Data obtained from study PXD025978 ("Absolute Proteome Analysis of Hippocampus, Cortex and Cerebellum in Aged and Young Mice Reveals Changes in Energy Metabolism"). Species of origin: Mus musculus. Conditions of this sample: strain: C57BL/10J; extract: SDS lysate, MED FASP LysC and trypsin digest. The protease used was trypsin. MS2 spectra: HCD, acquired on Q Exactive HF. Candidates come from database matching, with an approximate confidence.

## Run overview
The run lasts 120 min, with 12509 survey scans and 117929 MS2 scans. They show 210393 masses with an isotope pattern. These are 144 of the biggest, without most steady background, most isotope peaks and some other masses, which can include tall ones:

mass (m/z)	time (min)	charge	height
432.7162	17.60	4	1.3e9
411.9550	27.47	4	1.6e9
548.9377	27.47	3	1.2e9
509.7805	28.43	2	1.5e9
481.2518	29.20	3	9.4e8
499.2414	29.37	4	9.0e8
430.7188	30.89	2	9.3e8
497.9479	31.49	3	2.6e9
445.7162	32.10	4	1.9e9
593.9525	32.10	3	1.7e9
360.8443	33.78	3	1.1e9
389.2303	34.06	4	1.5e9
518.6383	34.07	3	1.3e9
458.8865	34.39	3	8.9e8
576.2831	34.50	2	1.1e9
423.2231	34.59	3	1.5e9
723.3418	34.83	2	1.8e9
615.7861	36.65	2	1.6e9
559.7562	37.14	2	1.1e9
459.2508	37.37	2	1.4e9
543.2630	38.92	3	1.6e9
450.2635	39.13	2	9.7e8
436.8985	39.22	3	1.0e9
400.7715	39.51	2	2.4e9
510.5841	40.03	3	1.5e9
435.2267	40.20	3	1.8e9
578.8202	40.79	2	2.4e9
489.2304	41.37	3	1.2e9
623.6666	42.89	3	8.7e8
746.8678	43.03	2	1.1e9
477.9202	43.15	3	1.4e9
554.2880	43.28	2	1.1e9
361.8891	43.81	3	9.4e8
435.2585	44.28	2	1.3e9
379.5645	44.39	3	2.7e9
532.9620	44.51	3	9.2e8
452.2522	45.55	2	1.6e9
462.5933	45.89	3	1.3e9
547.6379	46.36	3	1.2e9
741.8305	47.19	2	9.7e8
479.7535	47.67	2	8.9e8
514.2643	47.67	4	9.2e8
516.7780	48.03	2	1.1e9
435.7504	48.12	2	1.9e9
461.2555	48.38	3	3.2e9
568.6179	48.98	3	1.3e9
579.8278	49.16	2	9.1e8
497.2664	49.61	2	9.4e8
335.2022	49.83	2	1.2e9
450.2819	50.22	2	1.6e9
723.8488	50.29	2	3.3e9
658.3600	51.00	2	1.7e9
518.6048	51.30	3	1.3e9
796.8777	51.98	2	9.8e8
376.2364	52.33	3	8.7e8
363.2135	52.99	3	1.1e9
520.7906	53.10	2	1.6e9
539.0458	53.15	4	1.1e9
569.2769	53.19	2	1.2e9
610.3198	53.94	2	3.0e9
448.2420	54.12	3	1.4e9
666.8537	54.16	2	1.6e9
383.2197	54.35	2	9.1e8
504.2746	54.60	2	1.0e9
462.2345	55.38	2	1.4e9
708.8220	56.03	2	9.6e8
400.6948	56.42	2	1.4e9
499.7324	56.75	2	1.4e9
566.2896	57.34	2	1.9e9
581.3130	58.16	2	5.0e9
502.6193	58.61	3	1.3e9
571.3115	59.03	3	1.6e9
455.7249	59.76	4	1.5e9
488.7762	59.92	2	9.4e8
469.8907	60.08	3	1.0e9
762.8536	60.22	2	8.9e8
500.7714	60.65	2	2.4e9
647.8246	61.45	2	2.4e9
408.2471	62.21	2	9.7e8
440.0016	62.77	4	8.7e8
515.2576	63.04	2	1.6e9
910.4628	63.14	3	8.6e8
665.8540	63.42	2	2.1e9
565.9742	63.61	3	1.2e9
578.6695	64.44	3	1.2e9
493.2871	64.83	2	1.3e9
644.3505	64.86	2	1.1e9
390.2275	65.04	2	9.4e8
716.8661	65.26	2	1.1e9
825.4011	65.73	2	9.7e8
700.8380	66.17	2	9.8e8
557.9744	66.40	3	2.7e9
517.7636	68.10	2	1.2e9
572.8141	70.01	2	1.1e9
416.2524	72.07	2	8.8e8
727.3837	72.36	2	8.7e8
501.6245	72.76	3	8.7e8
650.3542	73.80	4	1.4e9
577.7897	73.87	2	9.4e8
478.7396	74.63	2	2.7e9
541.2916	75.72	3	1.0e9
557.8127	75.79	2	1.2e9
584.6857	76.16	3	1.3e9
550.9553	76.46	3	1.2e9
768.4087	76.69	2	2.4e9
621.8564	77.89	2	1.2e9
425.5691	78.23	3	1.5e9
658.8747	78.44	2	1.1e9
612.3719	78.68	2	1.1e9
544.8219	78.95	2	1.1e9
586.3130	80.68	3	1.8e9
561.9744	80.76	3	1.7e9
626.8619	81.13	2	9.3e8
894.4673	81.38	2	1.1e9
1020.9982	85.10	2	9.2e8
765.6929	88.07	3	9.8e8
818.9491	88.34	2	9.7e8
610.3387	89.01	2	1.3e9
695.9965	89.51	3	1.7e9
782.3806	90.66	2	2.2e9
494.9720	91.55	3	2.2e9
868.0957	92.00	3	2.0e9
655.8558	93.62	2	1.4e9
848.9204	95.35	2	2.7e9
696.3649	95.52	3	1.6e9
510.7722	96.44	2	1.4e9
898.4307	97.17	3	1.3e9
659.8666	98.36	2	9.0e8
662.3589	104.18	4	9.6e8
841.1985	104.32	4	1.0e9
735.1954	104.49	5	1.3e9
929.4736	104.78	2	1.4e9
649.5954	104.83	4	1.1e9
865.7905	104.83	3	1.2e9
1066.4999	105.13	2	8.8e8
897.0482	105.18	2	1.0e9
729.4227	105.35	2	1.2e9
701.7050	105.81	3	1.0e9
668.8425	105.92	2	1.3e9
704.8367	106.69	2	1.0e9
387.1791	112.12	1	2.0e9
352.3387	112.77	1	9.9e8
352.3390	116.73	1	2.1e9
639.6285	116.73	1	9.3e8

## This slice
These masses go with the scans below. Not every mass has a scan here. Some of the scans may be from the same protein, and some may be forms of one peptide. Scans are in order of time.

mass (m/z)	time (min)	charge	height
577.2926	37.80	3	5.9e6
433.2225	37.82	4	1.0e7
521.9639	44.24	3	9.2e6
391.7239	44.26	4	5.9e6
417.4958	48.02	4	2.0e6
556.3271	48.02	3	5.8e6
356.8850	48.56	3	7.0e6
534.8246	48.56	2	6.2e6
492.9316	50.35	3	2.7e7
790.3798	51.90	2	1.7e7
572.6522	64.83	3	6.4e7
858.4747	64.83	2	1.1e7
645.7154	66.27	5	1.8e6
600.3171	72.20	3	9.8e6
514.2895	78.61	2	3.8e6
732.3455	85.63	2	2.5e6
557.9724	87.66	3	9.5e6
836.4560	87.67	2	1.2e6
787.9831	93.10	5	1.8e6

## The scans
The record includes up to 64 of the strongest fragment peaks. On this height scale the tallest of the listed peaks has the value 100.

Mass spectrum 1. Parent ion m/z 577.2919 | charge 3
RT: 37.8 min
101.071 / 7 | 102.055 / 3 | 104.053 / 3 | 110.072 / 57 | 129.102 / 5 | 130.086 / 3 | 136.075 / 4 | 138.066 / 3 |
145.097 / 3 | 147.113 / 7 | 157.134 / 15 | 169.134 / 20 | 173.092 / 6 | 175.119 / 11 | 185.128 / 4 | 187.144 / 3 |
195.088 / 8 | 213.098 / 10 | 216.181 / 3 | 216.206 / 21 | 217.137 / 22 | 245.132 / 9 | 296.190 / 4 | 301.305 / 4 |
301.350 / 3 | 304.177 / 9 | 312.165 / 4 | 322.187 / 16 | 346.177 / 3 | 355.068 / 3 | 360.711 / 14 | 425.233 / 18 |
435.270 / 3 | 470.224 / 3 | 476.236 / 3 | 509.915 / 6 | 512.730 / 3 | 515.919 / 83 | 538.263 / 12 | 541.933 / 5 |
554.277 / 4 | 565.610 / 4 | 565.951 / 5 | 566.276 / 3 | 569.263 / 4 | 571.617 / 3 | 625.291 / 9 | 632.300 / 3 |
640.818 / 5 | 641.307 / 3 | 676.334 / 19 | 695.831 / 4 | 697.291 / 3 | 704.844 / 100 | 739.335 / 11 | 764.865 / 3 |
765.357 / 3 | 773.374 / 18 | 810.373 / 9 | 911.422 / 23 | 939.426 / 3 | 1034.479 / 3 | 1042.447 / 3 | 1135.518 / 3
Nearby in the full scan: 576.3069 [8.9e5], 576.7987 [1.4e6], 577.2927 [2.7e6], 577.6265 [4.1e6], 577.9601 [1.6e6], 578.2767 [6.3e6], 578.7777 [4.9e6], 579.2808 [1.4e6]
Candidate: ALHGAQTSDEERFLR [99%]
Source protein: SRA stem-loop-interacting RNA-binding protein, mitochondrial (Slirp, Q9D8T7)
Assigned peaks:
ion	m/z
y(12)²⁺	704.844
y(13)³⁺	515.919
Imm-H	110.072
y(11)²⁺	676.334
y(13)²⁺	773.374
y(6)²⁺	425.233
b(3)	322.187
a(2)	157.134
y(5)²⁺	360.711
y(1)	175.119
b(3)-H2O	304.177
HG internal	195.088
Imm-Q	101.071
y(10)²⁺	640.818
y(4)²⁺	296.190
b(2)	185.128
Imm-E	102.055
y(13)-NH3²⁺	764.865
y(10)-NH3²⁺	632.300
precursor-NH3³⁺	571.617
y(3)	435.270

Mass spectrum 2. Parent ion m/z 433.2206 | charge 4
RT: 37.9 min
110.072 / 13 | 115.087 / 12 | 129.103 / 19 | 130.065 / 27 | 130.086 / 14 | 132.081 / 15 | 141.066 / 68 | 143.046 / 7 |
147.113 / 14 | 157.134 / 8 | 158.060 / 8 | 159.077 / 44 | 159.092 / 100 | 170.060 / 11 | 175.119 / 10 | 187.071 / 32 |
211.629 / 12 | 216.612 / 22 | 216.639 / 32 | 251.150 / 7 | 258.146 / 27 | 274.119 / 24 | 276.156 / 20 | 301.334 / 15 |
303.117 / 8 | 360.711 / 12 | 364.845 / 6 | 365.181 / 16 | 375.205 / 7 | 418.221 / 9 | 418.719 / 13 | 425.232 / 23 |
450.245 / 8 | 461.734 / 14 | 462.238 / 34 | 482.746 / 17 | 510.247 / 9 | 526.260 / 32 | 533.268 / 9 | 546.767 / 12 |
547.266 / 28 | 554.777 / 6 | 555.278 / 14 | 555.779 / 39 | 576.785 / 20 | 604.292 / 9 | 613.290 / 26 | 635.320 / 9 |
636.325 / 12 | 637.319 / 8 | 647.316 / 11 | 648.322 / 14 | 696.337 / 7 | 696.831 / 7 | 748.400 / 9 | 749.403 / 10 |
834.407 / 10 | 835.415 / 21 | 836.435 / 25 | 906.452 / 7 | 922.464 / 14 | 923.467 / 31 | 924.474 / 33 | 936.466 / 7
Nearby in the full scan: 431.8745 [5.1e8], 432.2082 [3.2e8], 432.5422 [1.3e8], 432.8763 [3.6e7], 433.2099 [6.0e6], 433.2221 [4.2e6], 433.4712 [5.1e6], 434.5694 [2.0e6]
The same neutral mass as scan 1, in a different charge state and at about the same time. Recurring here: that scan's y(1), y(5)²⁺ and y(6)²⁺.
Candidate: ALHGAQTSDEERFLR [90%]
Source protein: SRA stem-loop-interacting RNA-binding protein, mitochondrial (Slirp, Q9D8T7)
Assigned peaks:
ion	m/z
y(8)²⁺	526.260
y(6)²⁺	425.232
y(9)²⁺	576.785
y(7)²⁺	482.746
Imm-H	110.072
y(5)²⁺	360.711
y(1)	175.119
b(5)	450.245
a(2)	157.134
y(12)-NH3²⁺	696.337

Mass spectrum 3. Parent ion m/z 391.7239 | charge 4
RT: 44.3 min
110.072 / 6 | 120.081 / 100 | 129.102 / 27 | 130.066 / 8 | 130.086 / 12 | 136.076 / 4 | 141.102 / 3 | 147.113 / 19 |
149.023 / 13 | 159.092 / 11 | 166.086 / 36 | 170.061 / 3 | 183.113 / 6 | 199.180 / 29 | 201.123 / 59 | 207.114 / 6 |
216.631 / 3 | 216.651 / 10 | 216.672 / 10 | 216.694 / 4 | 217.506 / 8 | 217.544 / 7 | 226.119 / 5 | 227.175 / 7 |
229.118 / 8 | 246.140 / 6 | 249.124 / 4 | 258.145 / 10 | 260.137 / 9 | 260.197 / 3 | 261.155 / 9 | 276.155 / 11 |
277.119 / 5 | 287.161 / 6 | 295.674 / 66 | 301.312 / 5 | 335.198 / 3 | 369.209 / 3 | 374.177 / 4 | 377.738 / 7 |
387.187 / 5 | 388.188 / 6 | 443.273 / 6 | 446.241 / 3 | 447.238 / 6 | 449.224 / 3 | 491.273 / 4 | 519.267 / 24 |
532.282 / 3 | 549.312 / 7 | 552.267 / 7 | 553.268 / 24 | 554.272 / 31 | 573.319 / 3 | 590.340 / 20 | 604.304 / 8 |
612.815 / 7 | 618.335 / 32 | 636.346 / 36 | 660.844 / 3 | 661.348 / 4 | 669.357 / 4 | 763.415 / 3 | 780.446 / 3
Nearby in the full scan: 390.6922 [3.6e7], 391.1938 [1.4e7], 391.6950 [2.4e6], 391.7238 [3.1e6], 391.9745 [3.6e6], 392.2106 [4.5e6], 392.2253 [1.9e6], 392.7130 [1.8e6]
Candidate: LIILRHGEGQWNK [90%]
Source protein: Bisphosphoglycerate mutase (Bpgm, P15327)
Assigned peaks:
ion	m/z
a(2)	199.180
y(1)-H2O	129.102
y(1)	147.113
y(1)-NH3	130.086
Imm-W	159.092
y(2)	261.155
y(10)-NH3²⁺	604.304
y(10)²⁺	612.815
b(2)	227.175
Imm-H	110.072
y(3)	447.238
y(11)-NH3²⁺ iso1	661.348
y(11)²⁺	669.357
y(11)-NH3²⁺	660.844

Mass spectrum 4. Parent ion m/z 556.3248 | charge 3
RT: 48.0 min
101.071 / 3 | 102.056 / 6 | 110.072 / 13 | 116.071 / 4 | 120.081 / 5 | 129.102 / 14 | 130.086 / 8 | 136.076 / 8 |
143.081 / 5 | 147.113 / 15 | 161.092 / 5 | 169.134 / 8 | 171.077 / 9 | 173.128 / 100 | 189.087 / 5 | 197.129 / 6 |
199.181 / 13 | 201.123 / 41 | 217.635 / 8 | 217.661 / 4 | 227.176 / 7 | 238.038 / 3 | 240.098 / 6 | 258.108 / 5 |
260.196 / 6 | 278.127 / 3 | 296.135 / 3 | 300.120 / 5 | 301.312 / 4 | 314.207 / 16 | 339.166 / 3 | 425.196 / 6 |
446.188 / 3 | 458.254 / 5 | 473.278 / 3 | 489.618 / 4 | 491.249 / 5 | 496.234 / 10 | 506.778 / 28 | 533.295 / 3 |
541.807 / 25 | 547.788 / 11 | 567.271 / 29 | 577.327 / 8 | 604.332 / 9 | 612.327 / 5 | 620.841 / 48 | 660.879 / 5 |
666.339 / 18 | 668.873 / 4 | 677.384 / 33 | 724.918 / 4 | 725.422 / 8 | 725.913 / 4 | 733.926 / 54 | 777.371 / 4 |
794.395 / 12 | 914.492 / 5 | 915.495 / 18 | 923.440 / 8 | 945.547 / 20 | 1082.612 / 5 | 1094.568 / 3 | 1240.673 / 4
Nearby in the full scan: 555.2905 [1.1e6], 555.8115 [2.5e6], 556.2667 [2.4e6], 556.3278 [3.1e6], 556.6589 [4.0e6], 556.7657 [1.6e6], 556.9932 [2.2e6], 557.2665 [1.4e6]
Candidate: SILISAHGNSSRALLK [99%]
Source protein: Bisphosphoglycerate mutase (Bpgm, P15327)
Assigned peaks:
ion	m/z
a(2)	173.128
y(14)²⁺	733.926
y(12)²⁺	620.841
b(2)	201.123
y(13)²⁺	677.384
y(10)²⁺	541.807
y(9)	945.547
b(3)	314.207
y(1)	147.113
y(1)-H2O	129.102
IL-CO internal	199.181
Imm-H	110.072
y(11)²⁺	577.327
y(1)-NH3	130.086
IL internal	227.176
y(2)	260.196
y(10)	1082.612
b(12)²⁺	612.327
y(13)-NH3²⁺	668.873
y(12)	1240.673
y(14)-H2O²⁺	724.918
y(14)³⁺	489.618
y(10)-NH3²⁺	533.295
y(9)²⁺	473.278
SAH-H2O internal	278.127
SAH internal	296.135

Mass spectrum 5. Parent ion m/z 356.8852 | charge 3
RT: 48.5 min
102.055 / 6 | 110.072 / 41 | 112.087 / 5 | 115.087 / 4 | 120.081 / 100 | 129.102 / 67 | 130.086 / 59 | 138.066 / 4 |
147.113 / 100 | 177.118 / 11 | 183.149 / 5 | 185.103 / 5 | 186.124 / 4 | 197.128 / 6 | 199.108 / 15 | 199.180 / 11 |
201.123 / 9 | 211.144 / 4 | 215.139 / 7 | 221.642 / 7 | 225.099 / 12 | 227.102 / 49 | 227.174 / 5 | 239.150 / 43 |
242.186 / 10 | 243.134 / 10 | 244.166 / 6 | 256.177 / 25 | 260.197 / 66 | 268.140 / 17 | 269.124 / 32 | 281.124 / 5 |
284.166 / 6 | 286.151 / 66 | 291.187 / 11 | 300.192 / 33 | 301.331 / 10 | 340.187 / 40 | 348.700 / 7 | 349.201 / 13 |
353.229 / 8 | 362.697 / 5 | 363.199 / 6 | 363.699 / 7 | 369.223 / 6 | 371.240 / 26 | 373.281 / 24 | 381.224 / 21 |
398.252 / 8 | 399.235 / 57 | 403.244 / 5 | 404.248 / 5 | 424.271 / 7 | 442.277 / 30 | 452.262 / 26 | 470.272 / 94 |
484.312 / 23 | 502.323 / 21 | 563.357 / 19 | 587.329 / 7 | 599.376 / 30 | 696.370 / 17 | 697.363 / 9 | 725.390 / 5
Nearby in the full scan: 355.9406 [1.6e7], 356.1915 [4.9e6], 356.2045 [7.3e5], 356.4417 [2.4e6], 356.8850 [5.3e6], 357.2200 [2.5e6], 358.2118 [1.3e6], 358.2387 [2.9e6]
Candidate: ERIAPEILK [99%]
Source protein: Bisphosphoglycerate mutase (Bpgm, P15327)
Assigned peaks:
ion	m/z
y(1)	147.113
b(4)	470.272
y(1)-H2O	129.102
b(2)	286.151
y(2)	260.197
y(1)-NH3	130.086
b(3)	399.235
PE internal	227.102
PEI internal	340.187
y(5)²⁺	300.192
b(2)-NH3	269.124
y(5)	599.376
a(4)	442.277
b(4)-H2O	452.262
a(3)	371.240
y(3)	373.281
y(4)-H2O	484.312
b(3)-H2O	381.224
y(4)	502.323
b(6)	696.370
b(2)-H2O	268.140
PE-CO internal	199.108
y(5)-H2O²⁺	291.187
IL-CO internal	199.180
y(2)-H2O	242.186
EI internal	243.134
EI-CO internal	215.139
a(1)	102.055
b(5)²⁺	284.166
IL internal	227.174
Imm-R-NH3	112.087

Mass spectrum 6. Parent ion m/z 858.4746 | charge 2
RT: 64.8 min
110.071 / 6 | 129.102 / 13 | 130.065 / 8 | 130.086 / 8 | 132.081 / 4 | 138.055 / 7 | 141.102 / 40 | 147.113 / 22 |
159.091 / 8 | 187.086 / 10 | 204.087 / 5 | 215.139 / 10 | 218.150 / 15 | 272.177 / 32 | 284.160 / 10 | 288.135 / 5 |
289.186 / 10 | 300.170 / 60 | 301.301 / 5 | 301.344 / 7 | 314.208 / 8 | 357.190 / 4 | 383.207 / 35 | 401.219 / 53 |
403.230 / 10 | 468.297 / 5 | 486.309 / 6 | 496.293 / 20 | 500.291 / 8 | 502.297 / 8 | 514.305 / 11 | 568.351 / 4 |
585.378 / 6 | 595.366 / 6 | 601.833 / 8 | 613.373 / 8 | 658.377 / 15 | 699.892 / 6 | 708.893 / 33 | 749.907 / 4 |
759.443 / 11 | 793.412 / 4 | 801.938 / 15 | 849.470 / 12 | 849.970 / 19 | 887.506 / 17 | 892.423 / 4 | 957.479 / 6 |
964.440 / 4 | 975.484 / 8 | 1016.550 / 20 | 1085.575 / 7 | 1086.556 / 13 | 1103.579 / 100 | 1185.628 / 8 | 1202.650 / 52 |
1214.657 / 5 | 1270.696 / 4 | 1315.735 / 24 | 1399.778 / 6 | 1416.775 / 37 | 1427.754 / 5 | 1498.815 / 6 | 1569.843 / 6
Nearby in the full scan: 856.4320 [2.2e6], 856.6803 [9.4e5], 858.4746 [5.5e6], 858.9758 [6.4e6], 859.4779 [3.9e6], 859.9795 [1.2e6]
Candidate: LWTLVSEQTRVNAAK [99%]
Source protein: Large ribosomal subunit protein uL15 (Rpl27a, P14115)
Assigned peaks:
ion	m/z
y(10)	1103.579
b(2)	300.170
b(3)	401.219
y(11)	1202.650
y(13)	1416.775
b(3)-H2O	383.207
y(13)²⁺	708.893
a(2)	272.177
y(12)	1315.735
y(1)	147.113
b(4)-H2O	496.293
y(9)	1016.550
precursor-NH3²⁺	849.970
y(8)	887.506
y(2)	218.150
y(12)²⁺	658.377
y(14)²⁺	801.938
y(1)-H2O	129.102
y(10)-NH3	1086.556
precursor-H2O²⁺	849.470
y(7)	759.443
b(4)	514.305
y(3)	289.186
y(4)	403.230
TL internal	215.139
y(1)-NH3	130.086
y(11)²⁺	601.833
y(5)	502.297
TLV internal	314.208
WTLV internal	500.291
Imm-W	159.091
y(11)-NH3	1185.628
b(5)	613.373
y(10)-H2O	1085.575
b(13)	1498.815
y(13)-NH3	1399.778
a(5)	585.378
y(13)-H2O²⁺	699.892
b(14)	1569.843
a(4)	486.309
b(5)-H2O	595.366
b(10)	1214.657
b(12)	1427.754
WT internal	288.135
y(14)-NH3²⁺	793.412
b(13)²⁺	749.907

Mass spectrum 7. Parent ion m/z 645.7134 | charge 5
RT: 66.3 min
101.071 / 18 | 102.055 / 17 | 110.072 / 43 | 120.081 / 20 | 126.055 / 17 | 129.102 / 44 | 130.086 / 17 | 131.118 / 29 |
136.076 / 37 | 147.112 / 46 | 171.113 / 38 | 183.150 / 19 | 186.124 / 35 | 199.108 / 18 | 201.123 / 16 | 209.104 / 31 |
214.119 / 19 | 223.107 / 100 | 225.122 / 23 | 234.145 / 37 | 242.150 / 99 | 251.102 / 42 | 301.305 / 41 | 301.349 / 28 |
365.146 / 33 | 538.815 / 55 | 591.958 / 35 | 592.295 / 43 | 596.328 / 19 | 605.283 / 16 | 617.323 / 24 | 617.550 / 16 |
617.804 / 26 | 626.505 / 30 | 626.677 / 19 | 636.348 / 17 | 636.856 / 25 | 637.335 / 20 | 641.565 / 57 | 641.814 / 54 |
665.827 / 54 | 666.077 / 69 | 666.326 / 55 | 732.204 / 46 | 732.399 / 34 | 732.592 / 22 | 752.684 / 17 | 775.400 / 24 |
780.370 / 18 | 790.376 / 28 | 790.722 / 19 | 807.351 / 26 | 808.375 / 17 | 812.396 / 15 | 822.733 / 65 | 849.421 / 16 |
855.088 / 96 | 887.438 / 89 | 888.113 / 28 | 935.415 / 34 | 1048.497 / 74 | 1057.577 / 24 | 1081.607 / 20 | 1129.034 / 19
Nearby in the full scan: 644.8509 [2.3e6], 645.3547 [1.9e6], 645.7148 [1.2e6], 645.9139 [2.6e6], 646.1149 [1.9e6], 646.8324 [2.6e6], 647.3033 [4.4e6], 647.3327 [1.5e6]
Candidate: SYNVTPPPIEESHPYFHEIYSDRRYK [90%]
Source protein: Bisphosphoglycerate mutase (Bpgm, P15327)
Assigned peaks:
ion	m/z
a(2)	223.107
y(20)³⁺	855.088
y(13)²⁺	887.438
y(19)³⁺	822.733
y(1)	147.112
y(1)-H2O	129.102
Imm-H	110.072
y(13)³⁺ iso1	592.295
b(2)	251.102
Imm-Y	136.076
y(13)³⁺	591.958
b(3)	365.146
y(18)³⁺	790.376
Imm-F	120.081
y(1)-NH3	130.086
y(17)³⁺	752.684
Imm-E	102.055

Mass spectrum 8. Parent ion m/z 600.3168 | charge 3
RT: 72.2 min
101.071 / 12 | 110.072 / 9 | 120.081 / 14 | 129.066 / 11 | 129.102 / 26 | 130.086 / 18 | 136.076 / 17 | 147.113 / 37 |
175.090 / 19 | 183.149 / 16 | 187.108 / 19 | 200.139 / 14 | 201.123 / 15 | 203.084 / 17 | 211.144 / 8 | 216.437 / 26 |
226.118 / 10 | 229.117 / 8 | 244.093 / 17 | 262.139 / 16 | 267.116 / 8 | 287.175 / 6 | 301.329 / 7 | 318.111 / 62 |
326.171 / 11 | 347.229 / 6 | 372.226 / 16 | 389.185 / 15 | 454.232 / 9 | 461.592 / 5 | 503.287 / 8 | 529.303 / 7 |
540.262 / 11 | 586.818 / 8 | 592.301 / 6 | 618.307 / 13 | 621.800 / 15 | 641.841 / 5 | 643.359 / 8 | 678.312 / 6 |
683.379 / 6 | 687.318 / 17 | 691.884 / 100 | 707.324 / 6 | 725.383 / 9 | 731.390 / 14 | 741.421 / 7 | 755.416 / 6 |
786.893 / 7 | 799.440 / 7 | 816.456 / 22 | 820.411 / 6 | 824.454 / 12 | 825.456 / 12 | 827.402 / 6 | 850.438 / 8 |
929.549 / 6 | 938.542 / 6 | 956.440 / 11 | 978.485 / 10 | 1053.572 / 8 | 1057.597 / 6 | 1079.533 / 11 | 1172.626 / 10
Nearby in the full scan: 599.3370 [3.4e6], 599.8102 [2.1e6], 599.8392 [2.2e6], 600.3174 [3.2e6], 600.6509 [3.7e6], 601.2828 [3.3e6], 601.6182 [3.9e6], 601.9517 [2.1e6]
Candidate: VCDVPLDQLPRSESLK [99%]
Source protein: Bisphosphoglycerate mutase (Bpgm, P15327)
Assigned peaks:
ion	m/z
y(12)²⁺	691.884
b(3)	318.111
y(1)	147.113
y(1)-H2O	129.102
y(7)	816.456
a(2)	175.090
y(1)-NH3	130.086
b(2)	203.084
DQ internal	244.093
PL-CO internal	183.149
SL internal	201.123
Imm-Q	101.071
PLD internal	326.171
y(10)	1172.626
PLDQ internal	454.232
LD internal	229.117
y(10)²⁺	586.818
y(15)²⁺	850.438
PL internal	211.144
y(11)²⁺	643.359
y(13)²⁺	741.421
y(9)²⁺	529.303
y(9)	1057.597
y(8)	929.549
y(3)	347.229

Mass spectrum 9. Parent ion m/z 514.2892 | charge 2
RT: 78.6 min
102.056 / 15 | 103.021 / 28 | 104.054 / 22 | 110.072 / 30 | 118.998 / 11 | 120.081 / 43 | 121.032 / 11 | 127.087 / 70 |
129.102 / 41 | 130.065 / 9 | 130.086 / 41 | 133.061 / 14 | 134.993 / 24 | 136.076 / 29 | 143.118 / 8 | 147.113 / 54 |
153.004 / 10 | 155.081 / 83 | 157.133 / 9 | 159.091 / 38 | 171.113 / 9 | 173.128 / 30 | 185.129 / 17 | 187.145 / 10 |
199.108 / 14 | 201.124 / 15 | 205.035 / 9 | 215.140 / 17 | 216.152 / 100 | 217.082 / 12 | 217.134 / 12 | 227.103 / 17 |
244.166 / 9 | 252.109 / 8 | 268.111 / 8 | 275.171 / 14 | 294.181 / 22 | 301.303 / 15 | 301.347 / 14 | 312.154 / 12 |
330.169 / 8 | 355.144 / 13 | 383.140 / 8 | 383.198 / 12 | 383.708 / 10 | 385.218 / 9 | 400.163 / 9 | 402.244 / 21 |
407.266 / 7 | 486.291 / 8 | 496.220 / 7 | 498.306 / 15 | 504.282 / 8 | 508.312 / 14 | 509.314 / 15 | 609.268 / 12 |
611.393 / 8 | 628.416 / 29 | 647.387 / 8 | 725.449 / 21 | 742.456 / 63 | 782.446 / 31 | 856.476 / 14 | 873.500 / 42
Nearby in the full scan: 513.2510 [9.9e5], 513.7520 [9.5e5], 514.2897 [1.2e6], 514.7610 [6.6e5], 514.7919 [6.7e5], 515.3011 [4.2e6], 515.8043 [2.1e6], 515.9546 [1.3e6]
Candidate: GPMNILRLN [99%]
Source protein: Gamma-aminobutyric acid receptor subunit alpha-2 (Gabra2, P26048)
Assigned peaks:
ion	m/z
b(2)	155.081
a(2)	127.087
y(6)	742.456
y(7)	873.500
b(7)	782.446
y(5)	628.416
Imm-M	104.054
y(3)	402.244
y(4)-NH3	498.306
y(1)	133.061
y(7)-NH3	856.476
b(4)	400.163
y(3)-NH3	385.218
b(4)-NH3	383.140
b(3)-H2O	268.111
y(5)-NH3	611.393
b(5)-NH3	496.220

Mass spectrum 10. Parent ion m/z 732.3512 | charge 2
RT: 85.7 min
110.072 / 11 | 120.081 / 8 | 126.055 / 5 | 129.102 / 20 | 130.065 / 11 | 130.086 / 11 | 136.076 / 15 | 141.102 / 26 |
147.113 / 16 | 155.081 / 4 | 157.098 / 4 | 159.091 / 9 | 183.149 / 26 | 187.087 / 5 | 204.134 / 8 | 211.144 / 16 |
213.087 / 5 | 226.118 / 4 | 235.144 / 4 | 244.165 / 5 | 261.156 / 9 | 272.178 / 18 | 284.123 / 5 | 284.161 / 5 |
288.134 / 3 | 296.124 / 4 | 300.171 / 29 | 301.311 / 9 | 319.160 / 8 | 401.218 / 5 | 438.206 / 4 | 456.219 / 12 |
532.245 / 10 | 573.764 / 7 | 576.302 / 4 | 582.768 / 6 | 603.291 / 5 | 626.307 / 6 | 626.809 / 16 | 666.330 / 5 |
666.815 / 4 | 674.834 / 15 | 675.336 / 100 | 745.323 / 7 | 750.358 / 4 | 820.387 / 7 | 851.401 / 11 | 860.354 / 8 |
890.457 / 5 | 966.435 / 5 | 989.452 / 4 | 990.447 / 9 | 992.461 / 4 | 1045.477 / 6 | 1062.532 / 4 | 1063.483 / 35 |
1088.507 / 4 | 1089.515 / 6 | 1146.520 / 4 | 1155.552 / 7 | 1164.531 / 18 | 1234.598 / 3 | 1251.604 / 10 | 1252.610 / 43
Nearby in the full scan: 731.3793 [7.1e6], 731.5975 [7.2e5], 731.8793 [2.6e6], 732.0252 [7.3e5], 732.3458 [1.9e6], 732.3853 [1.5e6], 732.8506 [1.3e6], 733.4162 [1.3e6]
Candidate: IWTPDTFFHN[Deamidated]GK [99%]
Source protein: Gamma-aminobutyric acid receptor subunit alpha-2 (Gabra2, P26048) (or a close relative)
Assigned peaks:
ion	m/z
y(9)	1063.483
b(2)	300.171
y(1)-H2O	129.102
y(10)	1164.531
a(2)	272.178
y(1)	147.113
y(4)	456.219
Imm-H	110.072
y(1)-NH3	130.086
y(7)	851.401
y(9)²⁺	532.245
Imm-W	159.091
Imm-F	120.081
y(2)	204.134
y(3)	319.160
y(10)-H2O²⁺	573.764
y(9)-H2O	1045.477
y(10)²⁺	582.768
b(3)	401.218
y(8)	966.435
y(5)	603.291
y(4)-H2O	438.206
y(10)-H2O	1146.520
y(6)	750.358

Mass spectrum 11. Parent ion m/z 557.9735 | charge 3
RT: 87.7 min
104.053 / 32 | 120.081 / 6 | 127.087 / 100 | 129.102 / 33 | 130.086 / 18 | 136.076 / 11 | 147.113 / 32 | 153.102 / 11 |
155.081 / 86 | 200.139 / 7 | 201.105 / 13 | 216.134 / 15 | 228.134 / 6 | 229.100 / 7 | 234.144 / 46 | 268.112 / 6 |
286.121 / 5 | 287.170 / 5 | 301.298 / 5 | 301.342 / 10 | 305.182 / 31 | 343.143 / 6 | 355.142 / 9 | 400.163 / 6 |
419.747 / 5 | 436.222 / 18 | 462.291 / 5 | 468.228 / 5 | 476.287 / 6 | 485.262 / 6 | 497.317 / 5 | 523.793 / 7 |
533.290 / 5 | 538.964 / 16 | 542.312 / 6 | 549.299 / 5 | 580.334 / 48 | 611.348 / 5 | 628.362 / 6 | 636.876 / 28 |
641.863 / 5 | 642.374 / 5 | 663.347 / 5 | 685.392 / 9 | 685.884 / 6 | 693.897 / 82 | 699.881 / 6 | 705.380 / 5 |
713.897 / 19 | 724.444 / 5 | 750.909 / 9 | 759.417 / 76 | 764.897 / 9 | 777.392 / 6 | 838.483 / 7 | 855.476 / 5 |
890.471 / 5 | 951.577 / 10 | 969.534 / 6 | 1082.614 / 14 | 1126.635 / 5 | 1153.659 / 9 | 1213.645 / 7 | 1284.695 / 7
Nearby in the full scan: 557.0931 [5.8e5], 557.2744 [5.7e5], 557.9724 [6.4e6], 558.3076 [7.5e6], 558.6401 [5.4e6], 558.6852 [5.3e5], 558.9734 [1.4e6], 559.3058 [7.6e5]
Against scan 9, the neutral mass is about 644.33 Da heavier. Recurring here: that scan's b(2) and b(4). Moved by the same mass: that scan's y(1) to 777.392 (y(7) here).
Candidate: GPMNILRLNNLMASK [99%]
Source protein: Gamma-aminobutyric acid receptor subunit alpha-2 (Gabra2, P26048)
Assigned peaks:
ion	m/z
a(2)	127.087
b(2)	155.081
y(12)²⁺	693.897
y(13)²⁺	759.417
y(10)²⁺	580.334
y(2)	234.144
y(1)-H2O	129.102
y(1)	147.113
Imm-M	104.053
y(3)	305.182
y(11)²⁺	636.876
y(4)	436.222
y(1)-NH3	130.086
y(14)³⁺	538.964
y(2)-H2O	216.134
PM-CO internal	201.105
y(13)-NH3²⁺	750.909
PM internal	229.100
y(9)²⁺	523.793
NI-CO internal	200.139
y(11)-NH3²⁺	628.362
b(3)-H2O	268.112
NI internal	228.134
y(7)	777.392
b(4)	400.163
PMN internal	343.143
b(3)	286.121
y(3)-H2O	287.170
NILR internal	497.317
y(8)	890.471
y(6)	663.347

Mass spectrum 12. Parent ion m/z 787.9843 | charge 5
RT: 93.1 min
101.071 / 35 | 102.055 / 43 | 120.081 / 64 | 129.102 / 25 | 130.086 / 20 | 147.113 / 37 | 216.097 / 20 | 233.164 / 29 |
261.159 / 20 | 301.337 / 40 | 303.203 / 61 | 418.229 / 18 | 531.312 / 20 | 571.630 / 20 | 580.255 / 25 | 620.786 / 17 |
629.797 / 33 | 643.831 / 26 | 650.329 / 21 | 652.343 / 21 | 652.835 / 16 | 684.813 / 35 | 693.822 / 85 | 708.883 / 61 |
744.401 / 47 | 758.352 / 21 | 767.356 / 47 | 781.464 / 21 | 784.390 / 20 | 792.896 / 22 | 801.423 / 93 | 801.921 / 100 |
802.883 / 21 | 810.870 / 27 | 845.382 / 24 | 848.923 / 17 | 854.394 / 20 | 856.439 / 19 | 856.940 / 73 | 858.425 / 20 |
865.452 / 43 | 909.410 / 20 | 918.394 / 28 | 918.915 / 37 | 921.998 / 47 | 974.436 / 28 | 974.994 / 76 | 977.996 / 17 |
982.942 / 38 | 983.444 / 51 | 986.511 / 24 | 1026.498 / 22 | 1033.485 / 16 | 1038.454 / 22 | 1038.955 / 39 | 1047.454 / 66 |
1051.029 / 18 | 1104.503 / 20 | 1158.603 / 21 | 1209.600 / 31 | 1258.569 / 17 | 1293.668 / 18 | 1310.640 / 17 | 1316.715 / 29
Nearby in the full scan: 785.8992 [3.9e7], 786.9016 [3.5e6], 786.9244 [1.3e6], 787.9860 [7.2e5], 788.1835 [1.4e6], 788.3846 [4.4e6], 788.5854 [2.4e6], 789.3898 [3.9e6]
Candidate: ETGFHRGMGWVQFSSQEELQNALQQEHHIIDGVK [99%]
Source protein: SRA stem-loop-interacting RNA-binding protein, mitochondrial (Slirp, Q9D8T7)
Assigned peaks:
ion	m/z
y(14)²⁺ iso1	801.921
y(14)²⁺	801.423
b(12)²⁺	693.822
y(15)-NH3²⁺	856.940
b(18)²⁺	1047.454
Imm-F	120.081
y(12)²⁺	708.883
y(3)	303.203
b(17)²⁺ iso1	983.444
y(16)²⁺	921.998
y(13)²⁺	744.401
b(13)²⁺	767.356
a(1)	102.055
y(15)²⁺	865.452
b(18)-NH3²⁺	1038.955
b(17)²⁺	982.942
y(1)	147.113
Imm-Q	101.071
b(12)-H2O²⁺	684.813
b(11)²⁺	629.797
b(17)-NH3²⁺	974.436
b(14)²⁺	810.870
y(11)-NH3²⁺	643.831
b(10)²⁺	580.255
y(1)-H2O	129.102
b(15)-H2O²⁺	845.382
y(17)²⁺	986.511
y(14)-NH3²⁺	792.896
b(18)-H2O²⁺	1038.454
y(11)²⁺	652.343
y(7)	781.464
y(20)²⁺	1158.603
b(13)-H2O²⁺	758.352
precursor-H2O⁵⁺	784.390
b(16)-H2O²⁺	909.410
b(15)²⁺	854.394
y(1)-NH3	130.086
y(7)³⁺	261.159
SQ internal	216.097
y(5)	531.312
y(15)-H2O²⁺	856.439
y(4)	418.229
y(18)²⁺	1051.029
y(17)-NH3²⁺	977.996
b(11)	1258.569
b(11)-H2O²⁺	620.786

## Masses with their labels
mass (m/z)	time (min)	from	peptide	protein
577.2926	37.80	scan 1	ALHGAQTSDEERFLR	Slirp
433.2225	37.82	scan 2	ALHGAQTSDEERFLR	Slirp
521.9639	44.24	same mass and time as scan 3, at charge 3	LIILRHGEGQWNK	Bpgm
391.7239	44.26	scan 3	LIILRHGEGQWNK	Bpgm
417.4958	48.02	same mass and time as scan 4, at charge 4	SILISAHGNSSRALLK	Bpgm
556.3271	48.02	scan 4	SILISAHGNSSRALLK	Bpgm
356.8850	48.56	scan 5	ERIAPEILK	Bpgm
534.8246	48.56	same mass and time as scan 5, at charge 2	ERIAPEILK	Bpgm
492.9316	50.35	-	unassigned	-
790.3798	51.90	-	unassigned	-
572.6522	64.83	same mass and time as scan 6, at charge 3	LWTLVSEQTRVNAAK	Rpl27a
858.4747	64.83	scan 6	LWTLVSEQTRVNAAK	Rpl27a
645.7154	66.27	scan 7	SYNVTPPPIEESHPYFHEIYSDRRYK	Bpgm
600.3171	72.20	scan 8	VCDVPLDQLPRSESLK	Bpgm
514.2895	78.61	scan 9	GPMNILRLN	Gabra2
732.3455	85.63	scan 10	IWTPDTFFHN[Deamidated]GK	Gabra2 (or a close relative)
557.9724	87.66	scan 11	GPMNILRLNNLMASK	Gabra2
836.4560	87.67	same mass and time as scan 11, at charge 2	GPMNILRLNNLMASK	Gabra2
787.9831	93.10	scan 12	ETGFHRGMGWVQFSSQEELQNALQQEHHIIDGVK	Slirp

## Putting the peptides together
- Scans 1, 2 and 12: 2 peptides of SRA stem-loop-interacting RNA-binding protein, mitochondrial (Slirp, Q9D8T7). These scans cover residues 55-88 and 98-112 of its 112 residues.
- Scans 3, 4, 5, 7 and 8: 5 peptides of Bisphosphoglycerate mutase (Bpgm, P15327). These scans cover residues 6-18, 118-159, 171-179 and 182-197 of its 259 residues.
- Scans 9, 10 and 11: 3 peptides of Gamma-aminobutyric acid receptor subunit alpha-2 (Gabra2, P26048). These scans cover residues 106-132 of its 451 residues. 1 of the peptides could also come from a close relative.